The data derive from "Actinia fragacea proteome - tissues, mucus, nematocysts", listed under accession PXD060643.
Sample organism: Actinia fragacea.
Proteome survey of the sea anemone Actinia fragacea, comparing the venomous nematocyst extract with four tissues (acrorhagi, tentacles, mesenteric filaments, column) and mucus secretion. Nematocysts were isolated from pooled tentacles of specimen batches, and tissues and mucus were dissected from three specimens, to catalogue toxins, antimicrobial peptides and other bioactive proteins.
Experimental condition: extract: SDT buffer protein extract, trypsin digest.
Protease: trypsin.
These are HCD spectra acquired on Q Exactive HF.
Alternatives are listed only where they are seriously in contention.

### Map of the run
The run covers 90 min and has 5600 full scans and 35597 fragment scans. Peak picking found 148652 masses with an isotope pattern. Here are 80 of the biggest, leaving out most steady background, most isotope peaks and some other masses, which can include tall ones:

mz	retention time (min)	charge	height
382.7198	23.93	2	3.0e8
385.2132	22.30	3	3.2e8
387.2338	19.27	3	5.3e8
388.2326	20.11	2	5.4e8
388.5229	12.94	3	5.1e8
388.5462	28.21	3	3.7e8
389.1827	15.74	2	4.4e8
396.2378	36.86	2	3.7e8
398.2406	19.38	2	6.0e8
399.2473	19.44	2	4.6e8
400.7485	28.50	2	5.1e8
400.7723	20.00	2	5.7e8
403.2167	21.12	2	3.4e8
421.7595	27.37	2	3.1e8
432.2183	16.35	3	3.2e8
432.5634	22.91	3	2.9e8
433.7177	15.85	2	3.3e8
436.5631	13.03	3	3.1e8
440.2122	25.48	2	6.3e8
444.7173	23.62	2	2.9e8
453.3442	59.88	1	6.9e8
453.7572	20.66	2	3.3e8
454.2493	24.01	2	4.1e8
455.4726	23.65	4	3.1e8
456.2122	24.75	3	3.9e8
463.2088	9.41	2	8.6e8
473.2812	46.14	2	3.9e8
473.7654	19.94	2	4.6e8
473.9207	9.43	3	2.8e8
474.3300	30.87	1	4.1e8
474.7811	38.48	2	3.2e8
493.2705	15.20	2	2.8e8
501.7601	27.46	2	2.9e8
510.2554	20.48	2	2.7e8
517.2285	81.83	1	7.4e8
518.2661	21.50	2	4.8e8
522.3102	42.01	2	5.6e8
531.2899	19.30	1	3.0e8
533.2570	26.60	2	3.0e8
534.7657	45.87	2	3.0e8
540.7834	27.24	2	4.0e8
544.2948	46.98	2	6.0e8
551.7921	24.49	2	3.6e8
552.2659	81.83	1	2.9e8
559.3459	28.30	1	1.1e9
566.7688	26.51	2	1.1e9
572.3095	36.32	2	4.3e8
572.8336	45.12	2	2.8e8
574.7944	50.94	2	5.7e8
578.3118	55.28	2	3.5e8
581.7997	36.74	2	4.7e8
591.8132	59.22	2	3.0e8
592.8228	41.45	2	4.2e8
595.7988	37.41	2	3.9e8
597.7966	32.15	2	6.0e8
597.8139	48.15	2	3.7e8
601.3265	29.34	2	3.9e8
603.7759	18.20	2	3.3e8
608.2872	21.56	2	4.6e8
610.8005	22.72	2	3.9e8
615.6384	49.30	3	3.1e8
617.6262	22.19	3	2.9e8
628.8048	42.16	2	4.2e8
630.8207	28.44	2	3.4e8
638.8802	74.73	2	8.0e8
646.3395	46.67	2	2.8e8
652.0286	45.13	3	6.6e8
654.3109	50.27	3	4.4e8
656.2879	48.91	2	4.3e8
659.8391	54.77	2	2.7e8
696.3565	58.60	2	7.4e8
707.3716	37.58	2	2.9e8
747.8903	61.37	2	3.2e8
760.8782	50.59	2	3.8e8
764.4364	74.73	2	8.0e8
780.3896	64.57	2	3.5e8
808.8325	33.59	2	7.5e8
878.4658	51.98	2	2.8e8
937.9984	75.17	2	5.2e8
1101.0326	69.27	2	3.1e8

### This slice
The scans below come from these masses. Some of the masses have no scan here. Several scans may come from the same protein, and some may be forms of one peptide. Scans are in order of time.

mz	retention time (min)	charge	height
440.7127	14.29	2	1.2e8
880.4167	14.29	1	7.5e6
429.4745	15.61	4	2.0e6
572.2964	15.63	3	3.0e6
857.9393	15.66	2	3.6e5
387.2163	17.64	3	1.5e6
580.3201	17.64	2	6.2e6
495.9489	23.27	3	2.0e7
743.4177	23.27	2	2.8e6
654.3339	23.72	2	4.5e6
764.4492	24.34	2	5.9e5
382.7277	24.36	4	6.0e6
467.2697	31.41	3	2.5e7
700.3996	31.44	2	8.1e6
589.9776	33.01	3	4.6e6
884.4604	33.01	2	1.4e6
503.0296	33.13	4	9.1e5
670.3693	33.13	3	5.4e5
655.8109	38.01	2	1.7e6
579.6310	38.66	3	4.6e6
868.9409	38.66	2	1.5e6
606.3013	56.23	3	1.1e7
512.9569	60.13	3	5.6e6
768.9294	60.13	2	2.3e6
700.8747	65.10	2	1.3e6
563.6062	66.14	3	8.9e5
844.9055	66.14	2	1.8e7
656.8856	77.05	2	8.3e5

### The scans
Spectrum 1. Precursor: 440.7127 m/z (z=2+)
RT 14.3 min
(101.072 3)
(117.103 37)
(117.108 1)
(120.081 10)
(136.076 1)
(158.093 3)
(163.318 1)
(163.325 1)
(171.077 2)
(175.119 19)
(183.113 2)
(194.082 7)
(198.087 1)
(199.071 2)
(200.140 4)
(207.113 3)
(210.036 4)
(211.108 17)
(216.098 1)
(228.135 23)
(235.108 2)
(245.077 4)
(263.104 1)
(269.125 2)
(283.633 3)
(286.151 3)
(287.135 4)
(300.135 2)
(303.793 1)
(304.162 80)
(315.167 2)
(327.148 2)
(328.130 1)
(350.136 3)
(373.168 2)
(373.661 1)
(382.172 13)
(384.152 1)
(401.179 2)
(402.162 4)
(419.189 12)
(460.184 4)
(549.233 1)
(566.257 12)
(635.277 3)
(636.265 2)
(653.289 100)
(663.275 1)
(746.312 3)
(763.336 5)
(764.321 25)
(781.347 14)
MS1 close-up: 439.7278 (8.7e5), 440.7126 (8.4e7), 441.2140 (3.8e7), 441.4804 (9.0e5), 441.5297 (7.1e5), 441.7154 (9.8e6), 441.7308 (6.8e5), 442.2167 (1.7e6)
Matched peaks: 101.072 is Imm-Q; 120.081 is Imm-F; 158.093 is y1-NH3+; 175.119 is y1+; 198.087 is internal-QS-H2O; 200.140 is a2+; 207.113 is internal-SF-CO; 211.108 is b2-NH3+; 216.098 is internal-QS; 228.135 is b2+; 235.108 is internal-SF; 245.077 is internal-DE; 263.104 is internal-FD; 283.633 is y4++; 286.151 is y2-H2O+; 287.135 is y2-NH3+; 304.162 is y2+; 315.167 is b3+; 327.148 is y5++; 350.136 is internal-SFD; 382.172 is y6-H2O++; 401.179 is y3-H2O+; 402.162 is y3-NH3+; 419.189 is y3+; 549.233 is y4-NH3+; 566.257 is y4+; 635.277 is y5-H2O+; 636.265 is y5-NH3+; 653.289 is y5+; 763.336 is y6-H2O+; 764.321 is y6-NH3+; 781.347 is y6+
Leading candidate: VQSFDER 99%
Protein: Major antigen-like (LOC116302485, A0A6P8ILG1, Actinia tenebrosa)

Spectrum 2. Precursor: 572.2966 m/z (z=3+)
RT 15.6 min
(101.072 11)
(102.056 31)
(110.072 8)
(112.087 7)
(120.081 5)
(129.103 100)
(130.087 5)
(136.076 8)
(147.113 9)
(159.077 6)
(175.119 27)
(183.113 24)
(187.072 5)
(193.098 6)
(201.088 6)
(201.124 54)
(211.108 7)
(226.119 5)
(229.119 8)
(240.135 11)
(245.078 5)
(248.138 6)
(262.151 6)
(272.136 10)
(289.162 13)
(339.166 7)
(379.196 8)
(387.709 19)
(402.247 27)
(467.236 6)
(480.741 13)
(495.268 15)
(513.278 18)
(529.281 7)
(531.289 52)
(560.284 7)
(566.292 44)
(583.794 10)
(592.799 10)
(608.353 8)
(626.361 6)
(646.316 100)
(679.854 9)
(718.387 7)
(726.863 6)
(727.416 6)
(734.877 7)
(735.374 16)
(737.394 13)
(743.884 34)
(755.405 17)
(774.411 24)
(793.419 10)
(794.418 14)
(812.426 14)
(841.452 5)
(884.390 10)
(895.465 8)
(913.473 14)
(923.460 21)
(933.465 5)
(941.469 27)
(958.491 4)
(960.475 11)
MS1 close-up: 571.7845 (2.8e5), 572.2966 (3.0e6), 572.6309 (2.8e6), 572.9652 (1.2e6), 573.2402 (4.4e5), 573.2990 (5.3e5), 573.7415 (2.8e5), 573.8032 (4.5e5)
Matched peaks: 101.072 is Imm-Q; 102.056 is a1+; 112.087 is Imm-R-NH3; 159.077 is internal-EG-CO; 175.119 is y1+; 187.072 is internal-EG; 201.124 is a2+; 211.108 is b2-H2O+; 229.119 is b2+; 245.078 is internal-DE; 248.138 is b4-H2O++; 272.136 is y2-NH3+; 289.162 is y2+; 339.166 is b3-H2O+; 379.196 is y6-NH3++; 387.709 is y6++; 402.247 is y3+; 480.741 is y8++; 495.268 is b4-H2O+; 513.278 is b4+; 529.281 is y13+++; 531.289 is y4+; 566.292 is parent-H2O+++; 583.794 is b10-H2O++; 592.799 is b10++; 608.353 is b5-H2O+; 626.361 is b5+; 646.316 is y5+; 679.854 is y11++; 734.877 is y12-H2O++; 735.374 is y12-NH3++; 737.394 is b6-H2O+; 743.884 is y12++; 755.405 is b6+; 774.411 is y6+; 793.419 is y13++; 794.418 is b7-H2O+; 812.426 is b7+; 913.473 is a8+; 923.460 is b8-H2O+; 941.469 is b8+; 960.475 is y8+
Leading candidate: EVQRLEGEKDEINR 99%
Protein: Major antigen-like (LOC116302485, A0A6P8ILG1, Actinia tenebrosa)

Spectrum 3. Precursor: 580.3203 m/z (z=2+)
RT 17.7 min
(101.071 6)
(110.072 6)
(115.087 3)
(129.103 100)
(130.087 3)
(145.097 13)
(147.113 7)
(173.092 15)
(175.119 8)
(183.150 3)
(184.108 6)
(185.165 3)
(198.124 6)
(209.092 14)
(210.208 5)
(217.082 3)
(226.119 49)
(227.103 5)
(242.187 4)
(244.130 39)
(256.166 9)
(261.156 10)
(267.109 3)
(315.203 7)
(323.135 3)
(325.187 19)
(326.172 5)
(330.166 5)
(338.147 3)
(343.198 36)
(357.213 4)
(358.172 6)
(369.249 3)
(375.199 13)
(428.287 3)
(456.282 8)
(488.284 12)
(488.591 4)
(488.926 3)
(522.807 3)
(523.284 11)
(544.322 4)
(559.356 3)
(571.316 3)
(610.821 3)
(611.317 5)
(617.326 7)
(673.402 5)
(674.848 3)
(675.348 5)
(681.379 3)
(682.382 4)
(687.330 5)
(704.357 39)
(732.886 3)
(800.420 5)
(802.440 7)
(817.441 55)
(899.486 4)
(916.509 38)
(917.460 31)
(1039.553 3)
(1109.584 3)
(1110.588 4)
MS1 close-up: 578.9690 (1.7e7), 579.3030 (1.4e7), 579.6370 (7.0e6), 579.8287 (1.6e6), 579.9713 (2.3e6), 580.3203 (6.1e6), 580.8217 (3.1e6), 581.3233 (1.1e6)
Matched peaks: 129.103 is y1-H2O+; 130.087 is y1-NH3+; 147.113 is y1+; 217.082 is internal-SE; 226.119 is b2-H2O+; 227.103 is b2-NH3+; 244.130 is b2+; 261.156 is y2+; 315.203 is a3+; 325.187 is b3-H2O+; 326.172 is b3-NH3+; 330.166 is internal-ISE; 343.198 is b3+; 358.172 is y3-NH3+; 375.199 is y3+; 428.287 is a4+; 456.282 is b4+; 488.284 is y4+; 522.807 is y9++; 571.316 is parent-H2O++; 617.326 is y5+; 687.330 is y6-NH3+; 704.357 is y6+; 800.420 is y7-NH3+; 817.441 is y7+; 899.486 is b8+; 916.509 is y8+
Leading candidate: DKVISELNNK 99%
Protein: Major antigen-like (LOC116302485, A0A6P8ILG1, Actinia tenebrosa)

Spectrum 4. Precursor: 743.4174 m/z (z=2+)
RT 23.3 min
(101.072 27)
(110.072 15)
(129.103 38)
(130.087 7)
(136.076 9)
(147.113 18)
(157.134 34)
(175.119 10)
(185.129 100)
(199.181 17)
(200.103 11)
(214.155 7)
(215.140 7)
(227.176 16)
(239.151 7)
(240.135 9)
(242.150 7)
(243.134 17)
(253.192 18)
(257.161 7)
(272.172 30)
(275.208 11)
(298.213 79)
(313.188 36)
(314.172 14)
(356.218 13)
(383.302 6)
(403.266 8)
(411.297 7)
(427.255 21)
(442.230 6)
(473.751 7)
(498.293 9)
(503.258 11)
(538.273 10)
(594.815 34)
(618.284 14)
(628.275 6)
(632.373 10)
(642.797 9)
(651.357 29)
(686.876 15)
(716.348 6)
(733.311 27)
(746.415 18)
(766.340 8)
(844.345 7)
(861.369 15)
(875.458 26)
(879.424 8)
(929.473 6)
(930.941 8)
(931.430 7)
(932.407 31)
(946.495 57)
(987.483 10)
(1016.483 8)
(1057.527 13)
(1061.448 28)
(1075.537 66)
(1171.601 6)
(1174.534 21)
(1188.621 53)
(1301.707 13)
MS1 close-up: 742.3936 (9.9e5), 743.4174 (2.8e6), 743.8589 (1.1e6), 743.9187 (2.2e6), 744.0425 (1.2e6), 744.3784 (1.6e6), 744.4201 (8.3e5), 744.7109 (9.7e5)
Matched peaks: 101.072 is Imm-Q; 129.103 is y1-H2O+; 130.087 is y1-NH3+; 147.113 is y1+; 157.134 is a2+; 185.129 is b2+; 199.181 is internal-IL-CO; 215.140 is internal-LE-CO; 227.176 is internal-IL; 243.134 is internal-LE; 257.161 is internal-QK; 275.208 is y2+; 298.213 is b3+; 314.172 is internal-LEA; 356.218 is internal-ILE; 383.302 is a4+; 403.266 is y3+; 411.297 is b4+; 427.255 is internal-AILE; 473.751 is y8++; 538.273 is y9++; 594.815 is y10++; 632.373 is y5+; 651.357 is y11++; 686.876 is y12++; 746.415 is y6+; 875.458 is y7+; 929.473 is y8-NH3+; 946.495 is y8+; 1057.527 is y9-H2O+; 1075.537 is y9+; 1171.601 is y10-NH3+; 1188.621 is y10+; 1301.707 is y11+
Leading candidate: IAILEAENTQQKK 99%
Protein: Major antigen-like (LOC116302485, A0A6P8ILG1, Actinia tenebrosa)

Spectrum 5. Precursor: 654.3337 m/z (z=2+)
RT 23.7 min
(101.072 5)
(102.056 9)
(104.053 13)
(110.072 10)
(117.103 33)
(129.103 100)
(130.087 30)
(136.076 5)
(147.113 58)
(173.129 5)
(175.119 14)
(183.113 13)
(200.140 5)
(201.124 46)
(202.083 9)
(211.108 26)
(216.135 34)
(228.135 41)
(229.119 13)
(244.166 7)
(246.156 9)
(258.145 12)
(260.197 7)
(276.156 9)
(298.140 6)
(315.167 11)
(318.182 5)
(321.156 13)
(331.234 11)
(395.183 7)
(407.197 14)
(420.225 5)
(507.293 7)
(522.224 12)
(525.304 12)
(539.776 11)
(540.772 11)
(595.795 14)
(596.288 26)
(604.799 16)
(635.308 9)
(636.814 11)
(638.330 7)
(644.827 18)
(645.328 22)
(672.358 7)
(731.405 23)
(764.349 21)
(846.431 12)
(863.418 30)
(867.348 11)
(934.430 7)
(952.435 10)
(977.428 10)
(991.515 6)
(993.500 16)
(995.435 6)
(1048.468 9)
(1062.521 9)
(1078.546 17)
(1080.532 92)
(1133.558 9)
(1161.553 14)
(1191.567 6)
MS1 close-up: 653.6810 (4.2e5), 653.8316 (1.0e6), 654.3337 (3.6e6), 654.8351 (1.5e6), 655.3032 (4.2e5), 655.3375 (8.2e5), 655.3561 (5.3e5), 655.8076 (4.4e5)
Against scan 1, this peptide measures about 427.24 Da heavier. Recurring here: that scan's b2+ and b3+. Moved by the same mass, divided by the ion's charge: that scan's y2+ to 731.405 (y6+ here), y3+ to 846.431 (y7+ here), y4+ to 993.500 (y8+ here), y5+ to 1080.532 (y9+ here), y5++ to 540.772 (y9++ here).
Matched peaks: 101.072 is Imm-Q; 102.056 is Imm-E; 129.103 is y1-H2O+; 130.087 is y1-NH3+; 147.113 is y1+; 200.140 is a2+; 211.108 is b2-NH3+; 228.135 is b2+; 260.197 is y2+; 298.140 is b3-NH3+; 315.167 is b3+; 331.234 is y3+; 540.772 is y9++; 595.795 is y10-H2O++; 596.288 is y10-NH3++; 604.799 is y10++; 645.328 is parent-H2O++; 731.405 is y6+; 846.431 is y7+; 977.428 is b8+; 993.500 is y8+; 1048.468 is b9+; 1062.521 is y9-H2O+; 1080.532 is y9+; 1133.558 is a10+; 1161.553 is b10+; 1191.567 is y10-NH3+
Leading candidate: VQSFDERDALK 99%
Protein: Major antigen-like (LOC116302485, A0A6P8ILG1, Actinia tenebrosa)

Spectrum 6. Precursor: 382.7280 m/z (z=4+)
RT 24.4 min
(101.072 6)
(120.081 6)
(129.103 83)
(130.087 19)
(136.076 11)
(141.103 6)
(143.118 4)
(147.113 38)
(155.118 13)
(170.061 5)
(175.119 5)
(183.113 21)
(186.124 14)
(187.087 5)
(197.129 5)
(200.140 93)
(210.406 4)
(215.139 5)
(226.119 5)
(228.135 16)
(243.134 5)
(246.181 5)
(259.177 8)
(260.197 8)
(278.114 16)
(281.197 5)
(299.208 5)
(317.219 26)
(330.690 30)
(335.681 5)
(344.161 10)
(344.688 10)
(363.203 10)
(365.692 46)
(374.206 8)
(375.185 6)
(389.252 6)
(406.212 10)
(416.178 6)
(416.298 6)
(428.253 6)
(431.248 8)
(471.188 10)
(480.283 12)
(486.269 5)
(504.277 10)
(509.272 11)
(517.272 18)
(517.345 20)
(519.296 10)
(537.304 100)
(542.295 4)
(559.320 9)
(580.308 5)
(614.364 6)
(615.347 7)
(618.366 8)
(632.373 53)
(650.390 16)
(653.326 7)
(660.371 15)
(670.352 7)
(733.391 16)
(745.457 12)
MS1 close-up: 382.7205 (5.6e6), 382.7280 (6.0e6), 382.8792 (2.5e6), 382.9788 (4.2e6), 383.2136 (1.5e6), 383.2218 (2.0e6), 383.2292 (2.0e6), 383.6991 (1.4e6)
Matched peaks: 101.072 is Imm-Q; 129.103 is y1-H2O+; 130.087 is y1-NH3+; 141.103 is b3-H2O++; 143.118 is a2+; 147.113 is y1+; 200.140 is y3-NH3++; 259.177 is y4++; 281.197 is b3-H2O+; 299.208 is b3+; 416.298 is y3+; 428.253 is y7-H2O++; 486.269 is internal-DTLR; 517.345 is y4+; 614.364 is y5-H2O+; 615.347 is y10++; 632.373 is y5+; 745.457 is y6+
Leading candidate: IGKLENQIDTLRK 99%
Protein: Major antigen-like (LOC116302485, A0A6P8ILG1, Actinia tenebrosa)
Further peaks fit a co-eluting peptide: NLGYGLK (2+), giving 228.135 is b2+; 260.197 is y2+; 317.219 is y3+; 480.283 is y4+; 537.304 is y5+; 650.390 is y6+

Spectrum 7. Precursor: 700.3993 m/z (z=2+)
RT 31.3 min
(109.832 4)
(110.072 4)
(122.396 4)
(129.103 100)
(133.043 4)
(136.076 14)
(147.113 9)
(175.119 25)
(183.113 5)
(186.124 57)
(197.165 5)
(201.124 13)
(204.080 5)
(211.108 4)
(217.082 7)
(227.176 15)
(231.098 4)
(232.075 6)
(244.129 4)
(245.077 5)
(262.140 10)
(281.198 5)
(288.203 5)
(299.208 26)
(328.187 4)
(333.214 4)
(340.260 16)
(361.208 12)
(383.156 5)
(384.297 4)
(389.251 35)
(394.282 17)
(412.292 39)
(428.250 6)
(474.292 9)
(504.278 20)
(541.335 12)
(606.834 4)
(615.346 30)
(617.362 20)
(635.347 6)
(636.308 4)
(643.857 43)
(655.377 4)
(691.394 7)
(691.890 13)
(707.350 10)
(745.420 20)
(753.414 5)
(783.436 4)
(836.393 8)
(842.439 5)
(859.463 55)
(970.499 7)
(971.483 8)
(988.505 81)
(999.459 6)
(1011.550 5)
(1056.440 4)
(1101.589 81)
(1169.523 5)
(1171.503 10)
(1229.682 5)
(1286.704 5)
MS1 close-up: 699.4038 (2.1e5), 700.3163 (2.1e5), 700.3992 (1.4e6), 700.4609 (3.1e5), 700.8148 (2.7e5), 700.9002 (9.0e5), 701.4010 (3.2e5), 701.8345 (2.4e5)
Relative to scan 6, this peptide measures about 128.10 Da lighter. The peaks in common include that scan's b3+. Moved by the same mass: that scan's y3+ to 288.203 (y2+ here), y4+ to 389.251 (y3+ here), y5+ to 504.278 (y4+ here), y6+ to 617.362 (y5+ here).
Matched peaks: 175.119 is y1+; 186.124 is internal-GK; 217.082 is internal-DT; 281.198 is b3-H2O+; 288.203 is y2+; 299.208 is b3+; 384.297 is a4+; 389.251 is y3+; 394.282 is b4-H2O+; 412.292 is b4+; 428.250 is internal-GKLE; 504.278 is y4+; 541.335 is b5+; 606.834 is y10-NH3++; 615.346 is y10++; 617.362 is y5+; 635.347 is y11-NH3++; 643.857 is y11++; 655.377 is b6+; 691.394 is parent-H2O++; 691.890 is parent-NH3++; 745.420 is y6+; 783.436 is b7+; 842.439 is y7-NH3+; 859.463 is y7+; 970.499 is y8-H2O+; 971.483 is y8-NH3+; 988.505 is y8+; 1011.550 is b9+; 1101.589 is y9+; 1229.682 is y10+; 1286.704 is y11+
Leading candidate: IGKLENQIDTLR 99%
Protein: Major antigen-like (LOC116302485, A0A6P8ILG1, Actinia tenebrosa)

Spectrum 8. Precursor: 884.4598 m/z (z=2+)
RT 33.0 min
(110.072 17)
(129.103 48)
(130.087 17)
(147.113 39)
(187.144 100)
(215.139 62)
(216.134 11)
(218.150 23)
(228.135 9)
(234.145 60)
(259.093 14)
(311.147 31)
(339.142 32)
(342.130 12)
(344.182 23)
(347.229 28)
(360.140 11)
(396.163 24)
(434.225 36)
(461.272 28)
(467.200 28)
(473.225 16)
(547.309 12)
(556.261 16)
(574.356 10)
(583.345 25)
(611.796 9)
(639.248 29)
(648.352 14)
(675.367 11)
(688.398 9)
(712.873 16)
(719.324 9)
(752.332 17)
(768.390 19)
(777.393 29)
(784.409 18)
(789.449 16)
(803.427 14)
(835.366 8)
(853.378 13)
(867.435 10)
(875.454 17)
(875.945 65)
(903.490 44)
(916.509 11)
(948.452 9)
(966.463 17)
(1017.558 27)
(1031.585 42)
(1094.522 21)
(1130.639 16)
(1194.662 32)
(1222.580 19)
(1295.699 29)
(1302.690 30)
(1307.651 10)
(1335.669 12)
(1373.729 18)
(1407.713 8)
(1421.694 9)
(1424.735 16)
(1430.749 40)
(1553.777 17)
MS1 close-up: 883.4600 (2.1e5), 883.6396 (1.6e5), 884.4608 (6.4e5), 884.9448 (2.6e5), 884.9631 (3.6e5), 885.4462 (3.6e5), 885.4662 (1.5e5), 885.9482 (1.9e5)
Matched peaks: 129.103 is y1-H2O+; 130.087 is y1-NH3+; 147.113 is y1+; 187.144 is a2+; 215.139 is b2+; 216.134 is y2-H2O+; 228.135 is internal-NL; 234.145 is y2+; 259.093 is internal-EE; 342.130 is internal-EET-H2O; 344.182 is b3+; 347.229 is y3+; 360.140 is internal-EET; 461.272 is y4+; 473.225 is b4+; 556.261 is b5-H2O+; 574.356 is y5+; 648.352 is y11++; 688.398 is y6+; 712.873 is y12++; 719.324 is b6-H2O+; 768.390 is y13-H2O++; 777.393 is y13++; 789.449 is y7+; 875.454 is parent-H2O++; 875.945 is parent-NH3++; 903.490 is y8+; 1031.585 is y9+; 1295.699 is y11+; 1307.651 is b11+; 1407.713 is y12-NH3+; 1421.694 is b12+; 1424.735 is y12+; 1553.777 is y13+
Leading candidate: TLEETYKNTNLNLSK 99%
Protein: Major antigen-like (LOC116302485, A0A6P8ILG1, Actinia tenebrosa)

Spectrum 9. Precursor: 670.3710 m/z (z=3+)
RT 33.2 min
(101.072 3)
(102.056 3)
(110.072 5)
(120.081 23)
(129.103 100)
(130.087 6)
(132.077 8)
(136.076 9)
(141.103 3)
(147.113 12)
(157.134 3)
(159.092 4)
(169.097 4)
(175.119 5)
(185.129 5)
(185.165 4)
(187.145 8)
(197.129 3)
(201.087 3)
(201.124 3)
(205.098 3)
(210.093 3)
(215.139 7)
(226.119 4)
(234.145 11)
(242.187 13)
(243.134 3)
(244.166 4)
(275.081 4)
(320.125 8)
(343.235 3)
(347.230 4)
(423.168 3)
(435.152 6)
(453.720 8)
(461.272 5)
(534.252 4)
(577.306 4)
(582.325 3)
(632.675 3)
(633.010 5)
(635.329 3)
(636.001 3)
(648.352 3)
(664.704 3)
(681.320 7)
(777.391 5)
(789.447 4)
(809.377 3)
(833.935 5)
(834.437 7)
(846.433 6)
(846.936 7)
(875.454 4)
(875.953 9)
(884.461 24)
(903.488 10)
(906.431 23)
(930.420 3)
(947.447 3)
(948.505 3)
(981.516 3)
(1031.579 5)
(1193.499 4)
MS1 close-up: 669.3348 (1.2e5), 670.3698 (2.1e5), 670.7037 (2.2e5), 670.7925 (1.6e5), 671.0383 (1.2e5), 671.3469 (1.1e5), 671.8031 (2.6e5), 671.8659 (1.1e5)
Against scan 8, this peptide measures about 241.19 Da heavier. Recurring here: that scan's y2+, y3+, y4+, y7+, y8+, y9+, y11++ and y13++.
Matched peaks: 102.056 is Imm-E; 129.103 is y1-H2O+; 130.087 is y1-NH3+; 136.076 is Imm-Y; 147.113 is y1+; 234.145 is y2+; 242.187 is b2+; 343.235 is b3+; 347.230 is y3+; 461.272 is y4+; 632.675 is y16+++; 633.010 is y16+++ 13C; 648.352 is y11++; 777.391 is y13++; 789.447 is y7+; 833.935 is y14++; 834.437 is y14++ 13C; 875.454 is y15-H2O++; 875.953 is y15-NH3++; 884.461 is y15++; 903.488 is y8+; 948.505 is y16++; 1031.579 is y9+
Leading candidate: LKTLEETYKNTNLNLSK 99%
Protein: Major antigen-like (LOC116302485, A0A6P8ILG1, Actinia tenebrosa)

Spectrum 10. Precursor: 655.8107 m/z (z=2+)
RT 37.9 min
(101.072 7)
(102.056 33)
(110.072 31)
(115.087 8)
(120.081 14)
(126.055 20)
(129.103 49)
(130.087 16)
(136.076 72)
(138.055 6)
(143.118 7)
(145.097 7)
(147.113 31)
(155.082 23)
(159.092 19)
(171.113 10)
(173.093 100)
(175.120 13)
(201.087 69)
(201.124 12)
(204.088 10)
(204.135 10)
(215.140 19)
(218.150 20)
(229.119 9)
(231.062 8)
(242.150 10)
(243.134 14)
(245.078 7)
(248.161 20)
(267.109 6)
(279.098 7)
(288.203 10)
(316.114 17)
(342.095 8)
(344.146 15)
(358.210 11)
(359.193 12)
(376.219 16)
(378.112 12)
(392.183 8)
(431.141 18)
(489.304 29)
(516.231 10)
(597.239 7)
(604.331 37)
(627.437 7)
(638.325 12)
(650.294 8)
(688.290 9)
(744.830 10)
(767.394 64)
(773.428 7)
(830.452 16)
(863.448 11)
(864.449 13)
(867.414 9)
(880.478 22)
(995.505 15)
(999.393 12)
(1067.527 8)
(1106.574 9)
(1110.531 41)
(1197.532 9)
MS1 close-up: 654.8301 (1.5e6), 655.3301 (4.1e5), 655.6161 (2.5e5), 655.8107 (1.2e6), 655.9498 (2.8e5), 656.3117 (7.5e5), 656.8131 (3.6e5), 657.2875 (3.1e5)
Matched peaks: 101.072 is Imm-Q; 102.056 is Imm-E; 129.103 is y1-H2O+; 130.087 is y1-NH3+; 136.076 is Imm-Y; 147.113 is y1+; 173.093 is a2+; 201.087 is b2+; 201.124 is internal-DL-CO; 229.119 is internal-DL; 231.062 is internal-DD; 242.150 is internal-LQ; 245.078 is internal-ED; 248.161 is y2+; 279.098 is internal-YD; 316.114 is b3+; 344.146 is internal-DDL; 358.210 is y3-H2O+; 359.193 is y3-NH3+; 376.219 is y3+; 392.183 is internal-DLY; 431.141 is b4+; 489.304 is y4+; 604.331 is y5+; 767.394 is y6+; 863.448 is y7-NH3+; 880.478 is y7+; 995.505 is y8+; 1110.531 is y9+
Leading candidate: AEDDLYDLQTK 99%
Protein: Major antigen-like (LOC116302485, A0A6P8ILG1, Actinia tenebrosa)

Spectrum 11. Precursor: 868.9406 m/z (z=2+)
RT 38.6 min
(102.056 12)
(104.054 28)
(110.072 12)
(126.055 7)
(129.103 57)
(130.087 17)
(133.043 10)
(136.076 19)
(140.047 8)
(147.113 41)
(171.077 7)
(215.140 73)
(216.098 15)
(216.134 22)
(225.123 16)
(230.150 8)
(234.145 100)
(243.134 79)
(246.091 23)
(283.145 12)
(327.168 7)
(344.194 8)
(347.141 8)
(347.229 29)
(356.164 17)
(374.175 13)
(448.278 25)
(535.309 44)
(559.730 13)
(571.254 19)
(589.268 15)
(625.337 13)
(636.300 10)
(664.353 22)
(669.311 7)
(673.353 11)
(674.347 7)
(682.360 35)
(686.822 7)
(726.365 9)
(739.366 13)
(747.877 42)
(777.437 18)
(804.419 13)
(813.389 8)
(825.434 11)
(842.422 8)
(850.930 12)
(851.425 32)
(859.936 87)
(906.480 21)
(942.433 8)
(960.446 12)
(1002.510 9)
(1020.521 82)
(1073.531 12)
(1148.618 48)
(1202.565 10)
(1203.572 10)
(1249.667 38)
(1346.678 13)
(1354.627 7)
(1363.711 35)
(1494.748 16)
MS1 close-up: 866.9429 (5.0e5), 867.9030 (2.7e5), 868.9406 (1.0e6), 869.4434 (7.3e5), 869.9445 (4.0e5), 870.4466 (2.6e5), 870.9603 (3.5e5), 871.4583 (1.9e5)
Matched peaks: 102.056 is a1+; 104.054 is Imm-M; 129.103 is y1-H2O+; 130.087 is y1-NH3+; 147.113 is y1+; 215.140 is a2+; 216.098 is internal-NT; 216.134 is y2-H2O+; 225.123 is b2-H2O+; 230.150 is internal-TK; 234.145 is y2+; 243.134 is b2+; 246.091 is internal-MN; 344.194 is internal-NTK; 347.141 is internal-MNT; 347.229 is y3+; 356.164 is b3-H2O+; 374.175 is b3+; 448.278 is y4+; 535.309 is y5+; 571.254 is b5-H2O+; 589.268 is b5+; 625.337 is y11++; 636.300 is b11-H2O++; 664.353 is y6+; 673.353 is y12-H2O++; 682.360 is y12++; 686.822 is b12-H2O++; 739.366 is y13-NH3++; 747.877 is y13++; 777.437 is y7+; 804.419 is y14++; 813.389 is b7-H2O+; 859.936 is parent-H2O++; 906.480 is y8+; 942.433 is b8-H2O+; 960.446 is b8+; 1002.510 is y9-H2O+; 1020.521 is y9+; 1073.531 is b9+; 1148.618 is y10+; 1202.565 is b10+; 1203.572 is b10+ 13C; 1249.667 is y11+; 1346.678 is y12-NH3+; 1363.711 is y12+; 1494.748 is y13+
Leading candidate: ELMNTKNELESTLSK 99%
Protein: Major antigen-like (LOC116302485, A0A6P8ILG1, Actinia tenebrosa)

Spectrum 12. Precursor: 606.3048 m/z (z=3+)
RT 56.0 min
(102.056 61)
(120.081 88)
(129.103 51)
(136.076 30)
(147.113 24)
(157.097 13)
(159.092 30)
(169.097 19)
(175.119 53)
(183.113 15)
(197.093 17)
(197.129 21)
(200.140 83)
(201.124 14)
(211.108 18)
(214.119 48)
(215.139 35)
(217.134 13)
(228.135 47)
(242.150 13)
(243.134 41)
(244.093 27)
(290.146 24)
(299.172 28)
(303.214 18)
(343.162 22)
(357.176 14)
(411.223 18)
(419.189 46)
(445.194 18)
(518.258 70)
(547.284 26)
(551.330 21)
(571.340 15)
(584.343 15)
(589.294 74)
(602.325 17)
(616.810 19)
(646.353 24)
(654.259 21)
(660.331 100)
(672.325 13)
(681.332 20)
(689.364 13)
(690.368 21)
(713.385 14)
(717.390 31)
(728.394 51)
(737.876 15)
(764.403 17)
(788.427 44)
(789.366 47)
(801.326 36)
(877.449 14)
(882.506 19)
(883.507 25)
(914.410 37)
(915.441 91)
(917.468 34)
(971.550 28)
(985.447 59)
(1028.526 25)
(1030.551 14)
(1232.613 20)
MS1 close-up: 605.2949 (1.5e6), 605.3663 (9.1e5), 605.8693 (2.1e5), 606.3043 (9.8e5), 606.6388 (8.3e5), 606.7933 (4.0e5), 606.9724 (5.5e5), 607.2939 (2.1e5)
Matched peaks: 102.056 is Imm-E; 129.103 is y1-H2O+; 147.113 is y1+; 197.093 is b2-NH3+; 214.119 is b2+; 303.214 is y2+; 343.162 is b3+; 547.284 is y4+; 616.810 is y11++; 646.353 is y5+; 672.325 is b6+; 681.332 is y12++; 717.390 is y6+; 737.876 is y13++; 788.427 is y7+; 917.468 is y8+; 1030.551 is y9+; 1232.613 is y11+
Leading candidate: VNELESDLEAAVEDRK 99%
Protein: Major antigen-like (LOC116302485, A0A6P8ILG1, Actinia tenebrosa)
Further peaks fit a co-eluting peptide: NLALFC(+57.02)DTMK (2+), giving 228.135 is b2+; 299.172 is b3+; 654.259 is y5+; 801.326 is y6+; 914.410 is y7+; 985.447 is y8+

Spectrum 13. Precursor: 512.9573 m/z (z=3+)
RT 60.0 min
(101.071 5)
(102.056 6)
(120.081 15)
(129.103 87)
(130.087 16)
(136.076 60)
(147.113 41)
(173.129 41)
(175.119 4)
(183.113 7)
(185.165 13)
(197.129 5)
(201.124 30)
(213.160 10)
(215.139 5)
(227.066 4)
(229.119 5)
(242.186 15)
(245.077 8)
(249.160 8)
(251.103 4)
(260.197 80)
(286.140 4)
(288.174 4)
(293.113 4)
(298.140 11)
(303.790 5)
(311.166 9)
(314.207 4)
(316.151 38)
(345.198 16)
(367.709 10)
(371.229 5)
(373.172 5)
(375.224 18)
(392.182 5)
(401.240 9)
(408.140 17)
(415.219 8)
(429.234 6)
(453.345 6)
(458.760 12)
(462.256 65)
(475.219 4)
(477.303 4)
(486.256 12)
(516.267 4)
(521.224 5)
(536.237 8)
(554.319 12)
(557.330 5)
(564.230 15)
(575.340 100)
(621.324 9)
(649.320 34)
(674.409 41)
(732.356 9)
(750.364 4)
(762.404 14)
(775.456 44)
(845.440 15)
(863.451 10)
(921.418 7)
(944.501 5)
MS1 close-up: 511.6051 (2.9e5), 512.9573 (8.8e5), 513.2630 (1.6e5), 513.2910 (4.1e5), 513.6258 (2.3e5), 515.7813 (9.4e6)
Matched peaks: 102.056 is Imm-E; 129.103 is y1-H2O+; 130.087 is y1-NH3+; 136.076 is Imm-Y; 147.113 is y1+; 173.129 is internal-TV-CO; 183.113 is internal-TV-H2O; 185.165 is internal-VL-CO; 197.129 is internal-LT-H2O; 201.124 is internal-TV; 213.160 is internal-VL; 215.139 is internal-LT; 227.066 is internal-ED-H2O; 229.119 is internal-DL; 242.186 is b2+; 245.077 is internal-ED; 260.197 is y2+; 288.174 is y5++; 298.140 is internal-LSD-H2O; 314.207 is internal-LTV; 316.151 is internal-LSD; 371.229 is b3+; 373.172 is internal-KED; 375.224 is y3+; 392.182 is internal-DYL; 401.240 is internal-TVLS; 408.140 is internal-EDY; 415.219 is internal-VLSD; 429.234 is internal-LSDL; 462.256 is y4+; 486.256 is b4+; 521.224 is internal-EDYL; 536.237 is internal-KEDY; 557.330 is y5-H2O+; 575.340 is y5+; 621.324 is a5+; 649.320 is b5+; 674.409 is y6+; 762.404 is b6+; 775.456 is y7+; 845.440 is b7-H2O+; 863.451 is b7+; 944.501 is b8-H2O+
Leading candidate: LKEDYLTVLSDLK 99%
Protein: Major antigen-like (LOC116302485, A0A6P8ILG1, Actinia tenebrosa)

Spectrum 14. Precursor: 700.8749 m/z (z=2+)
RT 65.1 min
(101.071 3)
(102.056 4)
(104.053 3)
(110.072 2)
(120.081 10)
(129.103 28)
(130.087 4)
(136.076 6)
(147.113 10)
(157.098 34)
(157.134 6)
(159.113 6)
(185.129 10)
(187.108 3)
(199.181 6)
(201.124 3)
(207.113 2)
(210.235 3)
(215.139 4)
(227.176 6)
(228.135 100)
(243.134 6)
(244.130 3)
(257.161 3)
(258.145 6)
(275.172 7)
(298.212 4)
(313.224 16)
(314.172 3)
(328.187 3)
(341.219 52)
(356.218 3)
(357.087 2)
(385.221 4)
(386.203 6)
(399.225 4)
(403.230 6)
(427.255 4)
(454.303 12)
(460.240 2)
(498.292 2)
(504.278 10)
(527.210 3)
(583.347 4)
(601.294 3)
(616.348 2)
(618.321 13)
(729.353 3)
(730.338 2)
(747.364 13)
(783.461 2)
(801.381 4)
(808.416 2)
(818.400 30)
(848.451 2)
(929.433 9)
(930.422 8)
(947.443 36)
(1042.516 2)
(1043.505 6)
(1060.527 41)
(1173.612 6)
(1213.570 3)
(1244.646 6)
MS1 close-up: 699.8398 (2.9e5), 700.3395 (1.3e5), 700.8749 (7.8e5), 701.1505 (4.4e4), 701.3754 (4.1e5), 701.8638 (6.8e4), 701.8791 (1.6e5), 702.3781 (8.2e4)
Matched peaks: 101.071 is Imm-Q; 102.056 is Imm-E; 129.103 is a1+; 130.087 is y1-NH3+; 147.113 is y1+; 157.098 is b1+; 157.134 is internal-AI-CO; 185.129 is internal-AI; 199.181 is internal-IL-CO; 215.139 is internal-LE-CO; 227.176 is internal-IL; 228.135 is b2+; 243.134 is internal-LE; 257.161 is y2-H2O+; 258.145 is y2-NH3+; 275.172 is y2+; 298.212 is internal-AIL; 313.224 is a3+; 314.172 is internal-LEA; 341.219 is b3+; 356.218 is internal-ILE; 385.221 is y3-H2O+; 386.203 is y3-NH3+; 403.230 is y3+; 427.255 is internal-AILE; 454.303 is b4+; 504.278 is y4+; 583.347 is b5+; 601.294 is y5-NH3+; 618.321 is y5+; 729.353 is y6-H2O+; 730.338 is y6-NH3+; 747.364 is y6+; 801.381 is y7-NH3+; 818.400 is y7+; 929.433 is y8-H2O+; 930.422 is y8-NH3+; 947.443 is y8+; 1042.516 is y9-H2O+; 1043.505 is y9-NH3+; 1060.527 is y9+; 1173.612 is y10+; 1244.646 is y11+
Leading candidate: (+43.01)-IAILEAENTQQK 90%
Protein: Major antigen-like (LOC116302485, A0A6P8ILG1, Actinia tenebrosa)

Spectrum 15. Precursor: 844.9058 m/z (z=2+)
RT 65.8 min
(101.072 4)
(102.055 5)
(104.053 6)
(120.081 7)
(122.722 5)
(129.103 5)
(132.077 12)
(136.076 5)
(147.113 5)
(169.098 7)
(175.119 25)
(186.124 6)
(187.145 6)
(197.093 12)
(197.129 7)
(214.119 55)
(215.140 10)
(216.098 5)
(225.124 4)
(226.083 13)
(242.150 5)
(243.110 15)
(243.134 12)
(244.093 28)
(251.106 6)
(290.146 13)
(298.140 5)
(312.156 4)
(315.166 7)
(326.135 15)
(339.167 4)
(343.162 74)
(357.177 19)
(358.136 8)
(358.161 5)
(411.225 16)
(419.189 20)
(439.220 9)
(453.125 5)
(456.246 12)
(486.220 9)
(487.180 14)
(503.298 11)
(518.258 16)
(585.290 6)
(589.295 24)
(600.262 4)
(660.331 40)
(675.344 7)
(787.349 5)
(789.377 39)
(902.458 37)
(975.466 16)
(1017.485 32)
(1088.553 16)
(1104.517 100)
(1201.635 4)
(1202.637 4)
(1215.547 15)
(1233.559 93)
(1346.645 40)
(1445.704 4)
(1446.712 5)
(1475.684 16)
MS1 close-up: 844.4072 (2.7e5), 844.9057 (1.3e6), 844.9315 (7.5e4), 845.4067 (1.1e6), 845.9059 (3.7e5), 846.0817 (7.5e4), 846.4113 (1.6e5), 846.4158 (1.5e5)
Relative to scan 12, the neutral mass is about 128.10 Da lighter. The peaks in common include scan 12's b2+ and b3+. Shifted by that mass: that scan's y2+ to 175.119 (y1+ here), y4+ to 419.189 (y3+ here), y5+ to 518.258 (y4+ here), y6+ to 589.295 (y5+ here), y7+ to 660.331 (y6+ here).
Matched peaks: 102.055 is Imm-E; 175.119 is y1+; 186.124 is a2+; 197.093 is b2-NH3+; 214.119 is b2+; 215.140 is internal-EL-CO; 216.098 is internal-NE-CO; 225.124 is internal-EL-H2O; 226.083 is internal-NE-H2O; 242.150 is internal-AAV; 243.134 is internal-EL; 244.093 is internal-NE; 290.146 is y2+; 315.166 is a3+; 326.135 is b3-NH3+; 339.167 is internal-NEL-H2O; 343.162 is b3+; 357.177 is internal-NEL; 358.161 is internal-DLE; 419.189 is y3+; 439.220 is b4-NH3+; 456.246 is b4+; 486.220 is internal-NELE; 518.258 is y4+; 585.290 is b5+; 589.295 is y5+; 660.331 is y6+; 787.349 is b7+; 789.377 is y7+; 902.458 is y8+; 1017.485 is y9+; 1104.517 is y10+; 1215.547 is y11-H2O+; 1233.559 is y11+; 1346.645 is y12+; 1475.684 is y13+
Leading candidate: VNELESDLEAAVEDR 99%
Protein: Major antigen-like (LOC116302485, A0A6P8ILG1, Actinia tenebrosa)

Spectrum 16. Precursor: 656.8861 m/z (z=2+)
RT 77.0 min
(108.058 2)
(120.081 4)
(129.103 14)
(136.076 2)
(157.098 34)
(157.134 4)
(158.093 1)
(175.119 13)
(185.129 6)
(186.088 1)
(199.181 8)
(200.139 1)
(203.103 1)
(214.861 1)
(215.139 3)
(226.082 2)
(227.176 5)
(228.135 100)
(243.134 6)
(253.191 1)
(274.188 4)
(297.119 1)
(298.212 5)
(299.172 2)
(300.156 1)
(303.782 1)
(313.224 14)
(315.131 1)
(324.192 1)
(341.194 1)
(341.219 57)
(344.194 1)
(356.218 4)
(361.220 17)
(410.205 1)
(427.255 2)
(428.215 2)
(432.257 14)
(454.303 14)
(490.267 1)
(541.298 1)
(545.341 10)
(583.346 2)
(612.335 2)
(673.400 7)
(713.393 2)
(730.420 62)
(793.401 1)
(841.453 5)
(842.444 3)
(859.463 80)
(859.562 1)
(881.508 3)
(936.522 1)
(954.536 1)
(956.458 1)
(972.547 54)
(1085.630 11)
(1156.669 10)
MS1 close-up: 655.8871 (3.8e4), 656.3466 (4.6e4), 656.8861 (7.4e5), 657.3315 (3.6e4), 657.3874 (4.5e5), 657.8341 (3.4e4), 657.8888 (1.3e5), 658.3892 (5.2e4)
Matched peaks: 129.103 is a1+; 157.098 is b1+; 157.134 is internal-AL-CO; 158.093 is y1-NH3+; 175.119 is y1+; 185.129 is internal-AL; 186.088 is internal-GQ; 199.181 is internal-LL-CO; 200.139 is a2+; 215.139 is internal-LE-CO; 227.176 is internal-LL; 228.135 is b2+; 243.134 is internal-LE; 274.188 is y2+; 297.119 is internal-EGQ-H2O; 298.212 is internal-ALL; 299.172 is internal-GQL; 300.156 is internal-LEG; 313.224 is a3+; 315.131 is internal-EGQ; 341.219 is b3+; 344.194 is y3-NH3+; 356.218 is internal-LLE; 361.220 is y3+; 427.255 is internal-ALLE; 428.215 is internal-LEGQ; 432.257 is y4+; 454.303 is b4+; 545.341 is y5+; 583.346 is b5+; 673.400 is y6+; 713.393 is y7-NH3+; 730.420 is y7+; 841.453 is y8-H2O+; 842.444 is y8-NH3+; 859.463 is y8+; 881.508 is b8+; 954.536 is y9-H2O+; 972.547 is y9+; 1085.630 is y10+; 1156.669 is y11+
Leading candidate: (+43.01)-LALLEGQLASVR 90%
Protein: Major antigen-like (LOC116302485, A0A6P8ILG1, Actinia tenebrosa)

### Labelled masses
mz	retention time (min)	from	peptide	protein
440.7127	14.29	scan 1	VQSFDER	Major antigen-like (A0A6P8ILG1)
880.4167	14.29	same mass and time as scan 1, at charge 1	VQSFDER	Major antigen-like (A0A6P8ILG1)
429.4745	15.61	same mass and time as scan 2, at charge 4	EVQRLEGEKDEINR	Major antigen-like (A0A6P8ILG1)
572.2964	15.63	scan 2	EVQRLEGEKDEINR	Major antigen-like (A0A6P8ILG1)
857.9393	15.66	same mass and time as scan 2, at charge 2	EVQRLEGEKDEINR	Major antigen-like (A0A6P8ILG1)
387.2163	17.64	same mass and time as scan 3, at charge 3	DKVISELNNK	Major antigen-like (A0A6P8ILG1)
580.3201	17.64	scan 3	DKVISELNNK	Major antigen-like (A0A6P8ILG1)
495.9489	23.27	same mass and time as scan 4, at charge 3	IAILEAENTQQKK	Major antigen-like (A0A6P8ILG1)
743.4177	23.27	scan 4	IAILEAENTQQKK	Major antigen-like (A0A6P8ILG1)
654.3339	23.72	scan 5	VQSFDERDALK	Major antigen-like (A0A6P8ILG1)
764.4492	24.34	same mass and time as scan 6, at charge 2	IGKLENQIDTLRK	Major antigen-like (A0A6P8ILG1)
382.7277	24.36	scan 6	IGKLENQIDTLRK	Major antigen-like (A0A6P8ILG1)
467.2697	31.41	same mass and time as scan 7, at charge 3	IGKLENQIDTLR	Major antigen-like (A0A6P8ILG1)
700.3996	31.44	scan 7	IGKLENQIDTLR	Major antigen-like (A0A6P8ILG1)
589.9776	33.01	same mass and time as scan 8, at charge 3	TLEETYKNTNLNLSK	Major antigen-like (A0A6P8ILG1)
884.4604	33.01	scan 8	TLEETYKNTNLNLSK	Major antigen-like (A0A6P8ILG1)
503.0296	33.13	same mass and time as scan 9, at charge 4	LKTLEETYKNTNLNLSK	Major antigen-like (A0A6P8ILG1)
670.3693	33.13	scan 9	LKTLEETYKNTNLNLSK	Major antigen-like (A0A6P8ILG1)
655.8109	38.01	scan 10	AEDDLYDLQTK	Major antigen-like (A0A6P8ILG1)
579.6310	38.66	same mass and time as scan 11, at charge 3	ELMNTKNELESTLSK	Major antigen-like (A0A6P8ILG1)
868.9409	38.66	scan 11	ELMNTKNELESTLSK	Major antigen-like (A0A6P8ILG1)
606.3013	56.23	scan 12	VNELESDLEAAVEDRK	Major antigen-like (A0A6P8ILG1)
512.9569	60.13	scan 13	LKEDYLTVLSDLK	Major antigen-like (A0A6P8ILG1)
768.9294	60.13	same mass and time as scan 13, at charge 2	LKEDYLTVLSDLK	Major antigen-like (A0A6P8ILG1)
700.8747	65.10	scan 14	(+43.01)-IAILEAENTQQK	Major antigen-like (A0A6P8ILG1)
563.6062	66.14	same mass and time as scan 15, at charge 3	VNELESDLEAAVEDR	Major antigen-like (A0A6P8ILG1)
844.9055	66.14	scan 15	VNELESDLEAAVEDR	Major antigen-like (A0A6P8ILG1)
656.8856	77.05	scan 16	(+43.01)-LALLEGQLASVR	Major antigen-like (A0A6P8ILG1)

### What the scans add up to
- Scans 1, 2, 3, 4, 5, 6, 7, 8, 9, 10, 11, 12, 13, 14, 15 and 16: 16 peptides of Major antigen-like (LOC116302485, A0A6P8ILG1, Actinia tenebrosa). These scans cover residues 866-876, 900-913, 922-937, 939-962, 985-997, 1010-1019, 1090-1101, 1121-1133 and 1173-1204 of its 2835 residues.